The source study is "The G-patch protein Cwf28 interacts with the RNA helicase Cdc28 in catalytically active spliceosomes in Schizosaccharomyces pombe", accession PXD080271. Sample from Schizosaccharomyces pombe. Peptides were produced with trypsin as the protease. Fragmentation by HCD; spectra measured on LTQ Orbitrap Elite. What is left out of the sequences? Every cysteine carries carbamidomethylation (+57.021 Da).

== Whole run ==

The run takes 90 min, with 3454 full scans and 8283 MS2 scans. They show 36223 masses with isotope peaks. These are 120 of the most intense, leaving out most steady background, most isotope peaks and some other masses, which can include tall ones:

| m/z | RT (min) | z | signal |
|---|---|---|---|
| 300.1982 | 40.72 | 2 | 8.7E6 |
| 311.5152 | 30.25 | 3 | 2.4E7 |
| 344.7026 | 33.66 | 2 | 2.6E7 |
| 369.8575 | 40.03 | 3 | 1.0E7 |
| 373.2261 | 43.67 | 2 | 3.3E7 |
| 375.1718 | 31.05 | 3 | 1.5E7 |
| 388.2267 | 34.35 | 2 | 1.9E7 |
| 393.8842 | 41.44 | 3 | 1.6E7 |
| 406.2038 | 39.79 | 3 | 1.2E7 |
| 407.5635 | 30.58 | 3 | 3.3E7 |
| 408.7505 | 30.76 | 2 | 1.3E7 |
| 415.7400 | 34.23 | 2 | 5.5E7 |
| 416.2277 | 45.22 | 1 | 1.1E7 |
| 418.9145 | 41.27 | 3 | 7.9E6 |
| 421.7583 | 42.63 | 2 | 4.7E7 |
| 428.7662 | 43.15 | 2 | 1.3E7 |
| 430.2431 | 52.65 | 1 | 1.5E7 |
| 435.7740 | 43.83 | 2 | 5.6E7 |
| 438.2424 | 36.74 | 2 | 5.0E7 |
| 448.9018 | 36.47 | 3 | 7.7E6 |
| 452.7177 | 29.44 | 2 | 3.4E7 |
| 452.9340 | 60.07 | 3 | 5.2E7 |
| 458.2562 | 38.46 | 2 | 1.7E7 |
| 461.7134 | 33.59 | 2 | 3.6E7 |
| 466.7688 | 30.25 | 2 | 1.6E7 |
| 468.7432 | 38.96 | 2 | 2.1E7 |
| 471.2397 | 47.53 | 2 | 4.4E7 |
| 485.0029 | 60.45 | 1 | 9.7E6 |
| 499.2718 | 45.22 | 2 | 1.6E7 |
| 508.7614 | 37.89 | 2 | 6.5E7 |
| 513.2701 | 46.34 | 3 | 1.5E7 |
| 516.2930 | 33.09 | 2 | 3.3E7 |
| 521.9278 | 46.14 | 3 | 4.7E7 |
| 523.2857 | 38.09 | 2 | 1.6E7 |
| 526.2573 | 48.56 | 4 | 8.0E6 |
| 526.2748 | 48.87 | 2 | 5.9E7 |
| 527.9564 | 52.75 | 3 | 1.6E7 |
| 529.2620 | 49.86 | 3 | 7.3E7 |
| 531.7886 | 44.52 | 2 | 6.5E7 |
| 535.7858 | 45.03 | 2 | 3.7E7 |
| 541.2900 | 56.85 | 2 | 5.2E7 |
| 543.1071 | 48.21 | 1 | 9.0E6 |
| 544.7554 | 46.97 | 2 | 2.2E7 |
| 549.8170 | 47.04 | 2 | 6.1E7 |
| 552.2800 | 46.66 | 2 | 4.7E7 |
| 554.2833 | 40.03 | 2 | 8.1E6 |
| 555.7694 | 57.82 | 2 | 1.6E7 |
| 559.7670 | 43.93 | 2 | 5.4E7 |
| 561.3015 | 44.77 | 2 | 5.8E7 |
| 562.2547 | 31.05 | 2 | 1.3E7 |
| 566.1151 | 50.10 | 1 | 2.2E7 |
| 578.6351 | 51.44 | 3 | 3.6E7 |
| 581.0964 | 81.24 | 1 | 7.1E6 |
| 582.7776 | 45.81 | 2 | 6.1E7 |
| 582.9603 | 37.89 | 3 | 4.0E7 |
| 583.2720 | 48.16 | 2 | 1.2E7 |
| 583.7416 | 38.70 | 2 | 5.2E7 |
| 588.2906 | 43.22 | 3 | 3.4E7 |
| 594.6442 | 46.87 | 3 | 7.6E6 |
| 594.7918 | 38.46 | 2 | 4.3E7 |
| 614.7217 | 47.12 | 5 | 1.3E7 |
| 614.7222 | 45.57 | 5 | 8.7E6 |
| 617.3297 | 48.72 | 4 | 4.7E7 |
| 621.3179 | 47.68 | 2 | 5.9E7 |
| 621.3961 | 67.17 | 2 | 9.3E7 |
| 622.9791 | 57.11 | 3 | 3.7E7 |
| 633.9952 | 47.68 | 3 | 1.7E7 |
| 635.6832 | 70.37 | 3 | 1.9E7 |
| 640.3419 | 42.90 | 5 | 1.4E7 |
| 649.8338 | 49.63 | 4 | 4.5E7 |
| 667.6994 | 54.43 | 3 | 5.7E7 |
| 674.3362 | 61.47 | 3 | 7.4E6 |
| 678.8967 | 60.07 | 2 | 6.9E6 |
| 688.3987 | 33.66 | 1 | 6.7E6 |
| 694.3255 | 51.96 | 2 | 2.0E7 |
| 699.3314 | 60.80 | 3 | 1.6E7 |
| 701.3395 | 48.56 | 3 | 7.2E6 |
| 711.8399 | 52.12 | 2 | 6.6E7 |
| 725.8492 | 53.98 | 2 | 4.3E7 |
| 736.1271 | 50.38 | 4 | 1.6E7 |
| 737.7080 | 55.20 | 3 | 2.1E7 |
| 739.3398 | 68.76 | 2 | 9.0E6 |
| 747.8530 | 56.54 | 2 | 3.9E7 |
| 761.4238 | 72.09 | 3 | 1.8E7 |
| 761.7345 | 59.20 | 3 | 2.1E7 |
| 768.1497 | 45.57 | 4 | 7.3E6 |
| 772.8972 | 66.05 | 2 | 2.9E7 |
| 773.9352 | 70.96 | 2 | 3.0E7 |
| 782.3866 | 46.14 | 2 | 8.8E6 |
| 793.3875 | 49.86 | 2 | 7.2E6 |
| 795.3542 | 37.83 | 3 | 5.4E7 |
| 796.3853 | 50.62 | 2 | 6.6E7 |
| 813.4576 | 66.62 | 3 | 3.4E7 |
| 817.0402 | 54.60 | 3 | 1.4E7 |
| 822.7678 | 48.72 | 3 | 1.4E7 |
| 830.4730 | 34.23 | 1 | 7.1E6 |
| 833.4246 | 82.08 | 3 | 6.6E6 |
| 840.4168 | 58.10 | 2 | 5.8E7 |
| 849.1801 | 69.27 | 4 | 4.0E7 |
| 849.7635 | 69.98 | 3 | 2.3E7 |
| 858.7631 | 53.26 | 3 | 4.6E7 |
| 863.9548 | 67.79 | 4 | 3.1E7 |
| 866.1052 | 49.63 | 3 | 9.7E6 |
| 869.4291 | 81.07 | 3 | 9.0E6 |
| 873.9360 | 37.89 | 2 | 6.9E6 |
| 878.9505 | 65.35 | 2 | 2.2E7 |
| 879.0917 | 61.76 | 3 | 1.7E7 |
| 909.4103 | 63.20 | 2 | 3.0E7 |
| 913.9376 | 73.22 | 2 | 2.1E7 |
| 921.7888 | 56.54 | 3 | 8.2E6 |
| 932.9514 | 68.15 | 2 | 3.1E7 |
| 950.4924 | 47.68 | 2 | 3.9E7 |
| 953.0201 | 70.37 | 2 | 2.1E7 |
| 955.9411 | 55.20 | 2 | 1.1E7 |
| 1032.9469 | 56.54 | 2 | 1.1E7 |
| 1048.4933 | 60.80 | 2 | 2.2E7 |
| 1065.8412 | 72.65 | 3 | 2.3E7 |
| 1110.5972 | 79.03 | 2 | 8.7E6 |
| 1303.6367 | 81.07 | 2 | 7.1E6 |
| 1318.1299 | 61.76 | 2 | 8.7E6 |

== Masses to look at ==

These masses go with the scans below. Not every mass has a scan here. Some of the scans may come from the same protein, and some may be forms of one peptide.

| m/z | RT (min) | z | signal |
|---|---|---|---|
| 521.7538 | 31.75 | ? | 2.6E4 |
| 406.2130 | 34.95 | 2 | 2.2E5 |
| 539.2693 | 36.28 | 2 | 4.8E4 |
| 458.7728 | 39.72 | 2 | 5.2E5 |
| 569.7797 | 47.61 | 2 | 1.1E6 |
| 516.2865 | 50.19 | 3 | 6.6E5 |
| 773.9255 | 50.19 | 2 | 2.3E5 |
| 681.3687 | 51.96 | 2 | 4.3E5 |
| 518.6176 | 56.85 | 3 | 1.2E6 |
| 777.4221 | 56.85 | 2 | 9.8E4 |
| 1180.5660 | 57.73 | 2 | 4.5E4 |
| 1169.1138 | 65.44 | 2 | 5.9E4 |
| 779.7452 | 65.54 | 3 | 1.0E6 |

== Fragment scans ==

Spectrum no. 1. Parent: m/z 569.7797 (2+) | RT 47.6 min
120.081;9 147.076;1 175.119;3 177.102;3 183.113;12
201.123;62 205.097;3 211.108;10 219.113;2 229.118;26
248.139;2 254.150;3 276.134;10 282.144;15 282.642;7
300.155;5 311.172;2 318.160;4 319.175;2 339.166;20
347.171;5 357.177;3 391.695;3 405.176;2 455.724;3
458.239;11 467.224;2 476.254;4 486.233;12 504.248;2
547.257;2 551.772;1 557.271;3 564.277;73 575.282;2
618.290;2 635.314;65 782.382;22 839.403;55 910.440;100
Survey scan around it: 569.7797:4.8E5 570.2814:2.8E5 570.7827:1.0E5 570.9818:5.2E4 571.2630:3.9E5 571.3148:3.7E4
Peaks accounted for: {"y1 +R": 175.119, "y3 +YE": 467.224, "y4 +P": 564.277, "y5 +A": 635.314, "y5++": 318.160, "y6 +F": 782.382, "y6++": 391.695, "y7 +G": 839.403, "y8 +A": 910.440, "y8++": 455.724, "b2 +EV": 229.118, "b3 +A": 300.155, "b4 +G": 357.177, "b5 +F": 504.248, "b6 +A": 575.282, "y5-NH3": 618.290, "b2-H2O": 211.108, "b3-H2O": 282.144, "b4-H2O": 339.166, "b5-H2O": 486.233, "b6-H2O": 557.271, "a2": 201.123, "GF-CO internal": 177.102, "GF internal": 205.097, "FA internal": 219.113, "AGF internal": 276.134, "AGFA internal": 347.171, "immonium F": 120.081}
Top hit: EVAGFAPYER [secure, 99%]
Protein: Large ribosomal subunit protein eL36A (rpl3601, Q92365) (or a close relative)

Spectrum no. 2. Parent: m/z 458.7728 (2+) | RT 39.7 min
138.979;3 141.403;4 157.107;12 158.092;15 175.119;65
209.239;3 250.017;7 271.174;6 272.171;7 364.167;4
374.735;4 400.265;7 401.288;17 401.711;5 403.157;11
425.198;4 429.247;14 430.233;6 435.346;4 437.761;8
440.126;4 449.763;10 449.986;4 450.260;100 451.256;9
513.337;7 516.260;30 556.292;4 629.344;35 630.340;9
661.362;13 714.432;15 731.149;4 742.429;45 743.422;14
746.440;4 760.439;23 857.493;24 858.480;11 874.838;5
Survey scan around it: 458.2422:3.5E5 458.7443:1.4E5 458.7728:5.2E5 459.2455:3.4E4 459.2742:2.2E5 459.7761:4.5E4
Peaks accounted for: {"y1 +R": 175.119, "y3 +LI": 401.288, "y6 +VME": 760.439, "b4": 516.260, "b5 +L": 629.344, "b6 +I": 742.429, "y1-H2O": 157.107, "y1-NH3": 158.092, "y2-NH3": 271.174, "a6": 714.432, "p-NH3++": 450.260}
Top hit: RVMELIR [secure, 98%]
Protein: Large ribosomal subunit protein eL36A (rpl3601, Q92365) (or a close relative)

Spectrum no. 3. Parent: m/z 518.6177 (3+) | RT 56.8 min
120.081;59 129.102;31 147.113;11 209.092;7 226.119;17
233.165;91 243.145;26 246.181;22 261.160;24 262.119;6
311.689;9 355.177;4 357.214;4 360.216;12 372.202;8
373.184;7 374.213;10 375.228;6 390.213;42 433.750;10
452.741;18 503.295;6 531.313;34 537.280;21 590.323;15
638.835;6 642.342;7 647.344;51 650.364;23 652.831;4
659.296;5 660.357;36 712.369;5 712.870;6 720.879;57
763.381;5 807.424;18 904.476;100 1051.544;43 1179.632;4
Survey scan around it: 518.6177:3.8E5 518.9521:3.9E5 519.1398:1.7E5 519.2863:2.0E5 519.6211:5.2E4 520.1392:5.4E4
Peaks accounted for: {"y1 +K": 147.113, "y2 +V": 246.181, "y5 +GVE": 531.313, "y6 +E": 660.357, "y7 +F": 807.424, "y8 +P": 904.476, "y8++": 452.741, "y9 +F": 1051.544, "y11++ +NK": 647.344, "y12++ +F": 720.879, "b2 +LF": 261.160, "b4 +NK": 503.295, "b5 +F": 650.364, "b6++ +P": 374.213, "y1-H2O": 129.102, "y3-H2O": 357.214, "y6-H2O": 642.342, "y11-NH3++": 638.835, "y12-NH3++": 712.369, "a2": 233.165, "NK internal": 243.145, "FN internal": 262.119, "FNK internal": 390.213, "FNKF internal": 537.280, "immonium F": 120.081, "y12-NH3++ M+1": 712.870}
Top hit: LFNKFPFEGVEVK [secure, 99%]
Protein: Small ribosomal subunit protein uS7A (rps5, O14277) (or a close relative)

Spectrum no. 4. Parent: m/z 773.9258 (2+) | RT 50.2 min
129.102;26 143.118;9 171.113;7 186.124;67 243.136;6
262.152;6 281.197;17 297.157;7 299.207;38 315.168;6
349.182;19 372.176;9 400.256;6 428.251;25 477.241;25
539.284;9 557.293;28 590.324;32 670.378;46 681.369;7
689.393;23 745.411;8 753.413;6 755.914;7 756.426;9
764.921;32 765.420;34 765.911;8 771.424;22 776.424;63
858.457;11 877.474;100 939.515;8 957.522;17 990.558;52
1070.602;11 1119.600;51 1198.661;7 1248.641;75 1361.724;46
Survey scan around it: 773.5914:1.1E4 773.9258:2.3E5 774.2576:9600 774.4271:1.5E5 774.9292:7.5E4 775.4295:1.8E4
Peaks accounted for: {"y2 +SR": 262.152, "y3 +S": 349.182, "y4 +Q": 477.241, "y5 +I": 590.324, "y6 +V": 689.393, "y7 +S": 776.424, "y8 +T": 877.474, "y9 +L": 990.558, "y10 +E": 1119.600, "y11 +E": 1248.641, "y12 +I": 1361.724, "y12++": 681.369, "y13++ +K": 745.411, "b2 +GK": 186.124, "b3 +I": 299.207, "b4 +E": 428.251, "b5 +E": 557.293, "b6 +L": 670.378, "b7 +T": 771.424, "b8 +S": 858.457, "b9 +V": 957.522, "b10 +I": 1070.602, "b11 +Q": 1198.661, "b3-H2O": 281.197, "b5-H2O": 539.284, "b7-H2O": 753.413, "b9-H2O": 939.515, "a4": 400.256, "p-H2O++": 764.921, "IE internal": 243.136, "IEE internal": 372.176, "p-H2O++ M+1": 765.420}
Top hit: GKIEELTSVIQSSR [secure, 99%]
Protein: Large ribosomal subunit protein eL36A (rpl3601, Q92365) (or a close relative)

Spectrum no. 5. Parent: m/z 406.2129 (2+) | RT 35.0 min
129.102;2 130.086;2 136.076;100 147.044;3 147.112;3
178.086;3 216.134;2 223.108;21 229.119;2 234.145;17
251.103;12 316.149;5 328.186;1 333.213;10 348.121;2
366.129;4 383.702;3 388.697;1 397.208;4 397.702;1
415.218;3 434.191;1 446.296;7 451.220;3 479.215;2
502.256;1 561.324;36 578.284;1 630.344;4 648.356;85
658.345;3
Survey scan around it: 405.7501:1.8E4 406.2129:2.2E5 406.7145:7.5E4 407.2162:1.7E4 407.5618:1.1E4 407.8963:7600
Peaks accounted for: {"y1 +K": 147.112, "y2 +S": 234.145, "y3 +V": 333.213, "y4 +I": 446.296, "y5 +D": 561.324, "y6 +S": 648.356, "b2 +YS": 251.103, "b3 +D": 366.129, "b4 +I": 479.215, "b5 +V": 578.284, "y1-H2O": 129.102, "y1-NH3": 130.086, "y2-H2O": 216.134, "y6-H2O": 630.344, "b3-H2O": 348.121, "a2": 223.108, "a4": 451.220, "p-H2O++": 397.208, "p-NH3++": 397.702, "DI internal": 229.119, "SDI internal": 316.149, "DIV internal": 328.186, "SDIV internal": 415.218, "immonium Y": 136.076}
Top hit: YSDIVSK [secure, 99%]
Protein: Large ribosomal subunit protein uL13A (rpl1602, O42848)

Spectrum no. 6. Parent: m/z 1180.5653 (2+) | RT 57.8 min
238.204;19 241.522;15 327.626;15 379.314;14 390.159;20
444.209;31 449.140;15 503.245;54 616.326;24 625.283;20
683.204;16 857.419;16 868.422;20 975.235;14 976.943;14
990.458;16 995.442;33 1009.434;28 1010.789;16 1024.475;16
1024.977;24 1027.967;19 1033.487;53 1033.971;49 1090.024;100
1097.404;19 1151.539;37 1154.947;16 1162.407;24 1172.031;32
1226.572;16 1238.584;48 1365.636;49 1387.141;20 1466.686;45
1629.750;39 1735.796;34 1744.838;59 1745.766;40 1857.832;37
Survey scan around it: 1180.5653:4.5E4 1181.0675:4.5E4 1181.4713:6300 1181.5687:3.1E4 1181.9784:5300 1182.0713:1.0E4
Peaks accounted for: no assignments
Top hit: unknown

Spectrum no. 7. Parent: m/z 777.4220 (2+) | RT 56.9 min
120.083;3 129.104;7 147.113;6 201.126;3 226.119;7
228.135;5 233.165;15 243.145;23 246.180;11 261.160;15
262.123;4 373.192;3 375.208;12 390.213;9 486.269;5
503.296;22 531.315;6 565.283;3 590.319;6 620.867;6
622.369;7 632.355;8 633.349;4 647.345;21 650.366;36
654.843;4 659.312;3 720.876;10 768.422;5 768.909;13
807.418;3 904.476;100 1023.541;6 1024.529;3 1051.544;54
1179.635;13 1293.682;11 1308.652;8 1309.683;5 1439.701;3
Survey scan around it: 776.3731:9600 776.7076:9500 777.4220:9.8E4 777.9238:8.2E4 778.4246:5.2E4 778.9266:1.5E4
Same neutral mass as scan 3, at another charge and at about the same time. Shared peaks include scan 3's y1, y2, y5, y7, y8, y9, y11++ and y12++.
Peaks accounted for: {"y1 +K": 147.113, "y2 +V": 246.180, "y5 +GVE": 531.315, "y7 +FE": 807.418, "y8 +P": 904.476, "y9 +F": 1051.544, "y11 +NK": 1293.682, "y11++": 647.345, "y12++ +F": 720.876, "b2 +LF": 261.160, "b3 +N": 375.208, "b4 +K": 503.296, "b5 +F": 650.366, "b8 +PFE": 1023.541, "b10 +GV": 1179.635, "b10++": 590.319, "b11 +E": 1308.652, "b11++": 654.843, "b2-H2O": 243.145, "b4-NH3": 486.269, "b5-H2O": 632.355, "b5-NH3": 633.349, "a2": 233.165, "a5": 622.369, "p-H2O++": 768.422, "p-NH3++": 768.909, "FNK internal": 390.213, "immonium F": 120.083}
Top hit: LFNKFPFEGVEVK [secure, 99%]
Protein: Small ribosomal subunit protein uS7A (rps5, O14277) (or a close relative)

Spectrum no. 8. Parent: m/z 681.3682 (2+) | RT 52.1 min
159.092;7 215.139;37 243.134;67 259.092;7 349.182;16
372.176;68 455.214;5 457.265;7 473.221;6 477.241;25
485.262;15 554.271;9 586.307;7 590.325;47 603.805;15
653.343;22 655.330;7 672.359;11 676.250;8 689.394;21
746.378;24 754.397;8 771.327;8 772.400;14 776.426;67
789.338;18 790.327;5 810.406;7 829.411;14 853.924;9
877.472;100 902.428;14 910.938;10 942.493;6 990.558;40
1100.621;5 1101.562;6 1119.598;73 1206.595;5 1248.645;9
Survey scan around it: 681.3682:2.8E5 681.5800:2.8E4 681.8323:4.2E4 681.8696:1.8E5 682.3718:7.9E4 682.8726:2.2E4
Compared with scan 4, this peptide measures about 185.12 Da lighter. The peaks in common include that scan's y4, y5, y6, y7, y8, y9, y10 and y11. Shifted by that mass: scan 4's b4 to 243.134 (b2 here), b5 to 372.176 (b3 here), b6 to 485.262 (b4 here), b7 to 586.307 (b5 here), b9 to 772.400 (b7 here).
Peaks accounted for: {"y3 +SSR": 349.182, "y4 +Q": 477.241, "y5 +I": 590.325, "y6 +V": 689.394, "y7 +S": 776.426, "y8 +T": 877.472, "y9 +L": 990.558, "y10 +E": 1119.598, "y11 +E": 1248.645, "b2 +IE": 243.134, "b3 +E": 372.176, "b4 +L": 485.262, "b5 +T": 586.307, "b7 +SV": 772.400, "b6-H2O": 655.330, "b7-H2O": 754.397, "a2": 215.139, "a4": 457.265, "p-H2O++": 672.359, "EE internal": 259.092, "EELT internal": 473.221}
Top hit: IEELTSVIQSSR [secure, 99%]
Protein: Large ribosomal subunit protein eL36A (rpl3601, Q92365) (or a close relative)

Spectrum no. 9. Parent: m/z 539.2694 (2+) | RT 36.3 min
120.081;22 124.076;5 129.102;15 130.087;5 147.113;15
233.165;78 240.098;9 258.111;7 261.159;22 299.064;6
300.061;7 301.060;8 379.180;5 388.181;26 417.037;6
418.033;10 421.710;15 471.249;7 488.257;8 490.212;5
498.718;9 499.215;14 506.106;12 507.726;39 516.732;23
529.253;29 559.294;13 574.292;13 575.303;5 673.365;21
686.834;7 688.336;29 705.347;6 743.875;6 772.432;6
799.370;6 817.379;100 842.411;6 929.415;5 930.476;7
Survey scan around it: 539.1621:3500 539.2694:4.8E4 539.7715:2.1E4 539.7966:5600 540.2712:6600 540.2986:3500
Peaks accounted for: {"y4": 488.257, "y5 +A": 559.294, "y6 +E": 688.336, "y7 +E": 817.379, "b2 +FI": 261.159, "y7-H2O": 799.370, "a2": 233.165, "immonium F": 120.081}
Top hit: FIEEANQAR [secure, 99%]
Protein: U4/U5/U6 small nuclear ribonucleoprotein prp3 (prp3, Q09856)

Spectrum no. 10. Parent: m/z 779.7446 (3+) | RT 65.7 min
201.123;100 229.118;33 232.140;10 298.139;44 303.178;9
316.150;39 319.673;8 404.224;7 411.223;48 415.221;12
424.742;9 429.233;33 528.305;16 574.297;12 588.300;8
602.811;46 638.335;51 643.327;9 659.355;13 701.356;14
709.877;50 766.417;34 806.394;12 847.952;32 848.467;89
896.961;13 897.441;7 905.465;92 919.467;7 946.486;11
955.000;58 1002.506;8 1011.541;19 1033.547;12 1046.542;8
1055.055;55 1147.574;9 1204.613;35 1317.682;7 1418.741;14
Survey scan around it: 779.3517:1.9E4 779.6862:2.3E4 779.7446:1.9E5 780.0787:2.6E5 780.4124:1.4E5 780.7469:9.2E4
Peaks accounted for: {"y2 +GR": 232.140, "y3 +A": 303.178, "y4 +T": 404.224, "y6 +PH": 638.335, "y6++": 319.673, "y8 +PL": 848.467, "y8++": 424.742, "y10 +GQ": 1033.547, "y11++ +N": 574.297, "y12 +G": 1204.613, "y12++": 602.811, "y13 +I": 1317.682, "y13++": 659.355, "y14 +T": 1418.741, "y14++": 709.877, "y15++ +I": 766.417, "y16++ +Y": 847.952, "y17++ +D": 905.465, "y18++ +V": 955.000, "y19++ +L": 1011.541, "y20++ +S": 1055.055, "b2 +DI": 229.118, "b3 +S": 316.150, "b4 +L": 429.233, "b5 +V": 528.305, "b6 +D": 643.327, "b7 +Y": 806.394, "b8 +I": 919.467, "y14-NH3++": 701.356, "y17-NH3++": 896.961, "y18-NH3++": 946.486, "y20-NH3++": 1046.542, "b3-H2O": 298.139, "b4-H2O": 411.223, "b9-H2O": 1002.506, "a2": 201.123, "SLVD internal": 415.221}
Top hit: DISLVDYITIGNGQPLPHTAGR [secure, 99%]
Protein: Small ribosomal subunit protein uS7A (rps5, O14277) (or a close relative)

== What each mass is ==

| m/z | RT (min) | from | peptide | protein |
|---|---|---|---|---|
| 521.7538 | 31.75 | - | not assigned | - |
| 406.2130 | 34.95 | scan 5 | YSDIVSK | rpl1602 |
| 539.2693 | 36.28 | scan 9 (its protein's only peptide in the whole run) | FIEEANQAR | prp3 (rests on one peptide) |
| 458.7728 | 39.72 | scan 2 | RVMELIR | rpl3601 (or a close relative) |
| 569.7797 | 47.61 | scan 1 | EVAGFAPYER | rpl3601 (or a close relative) |
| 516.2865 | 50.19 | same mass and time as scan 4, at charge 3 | GKIEELTSVIQSSR | rpl3601 (or a close relative) |
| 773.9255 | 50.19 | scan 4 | GKIEELTSVIQSSR | rpl3601 (or a close relative) |
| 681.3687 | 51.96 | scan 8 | IEELTSVIQSSR | rpl3601 (or a close relative) |
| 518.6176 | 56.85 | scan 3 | LFNKFPFEGVEVK | rps5 (or a close relative) |
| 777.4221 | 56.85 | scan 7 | LFNKFPFEGVEVK | rps5 (or a close relative) |
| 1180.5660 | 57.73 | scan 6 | not assigned | - |
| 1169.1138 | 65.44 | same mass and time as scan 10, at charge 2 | DISLVDYITIGNGQPLPHTAGR | rps5 (or a close relative) |
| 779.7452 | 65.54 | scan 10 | DISLVDYITIGNGQPLPHTAGR | rps5 (or a close relative) |

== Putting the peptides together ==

- Scans 1, 2, 4 and 8: 4 peptides of Large ribosomal subunit protein eL36A (rpl3601, Q92365). These scans cover residues 44-60 and 83-96 of its 99 residues. Each could also come from a close relative.
- Scans 3, 7 and 10: 2 peptides of Small ribosomal subunit protein uS7A (rps5, O14277). These scans cover residues 20-54 of its 203 residues. Each could also come from a close relative.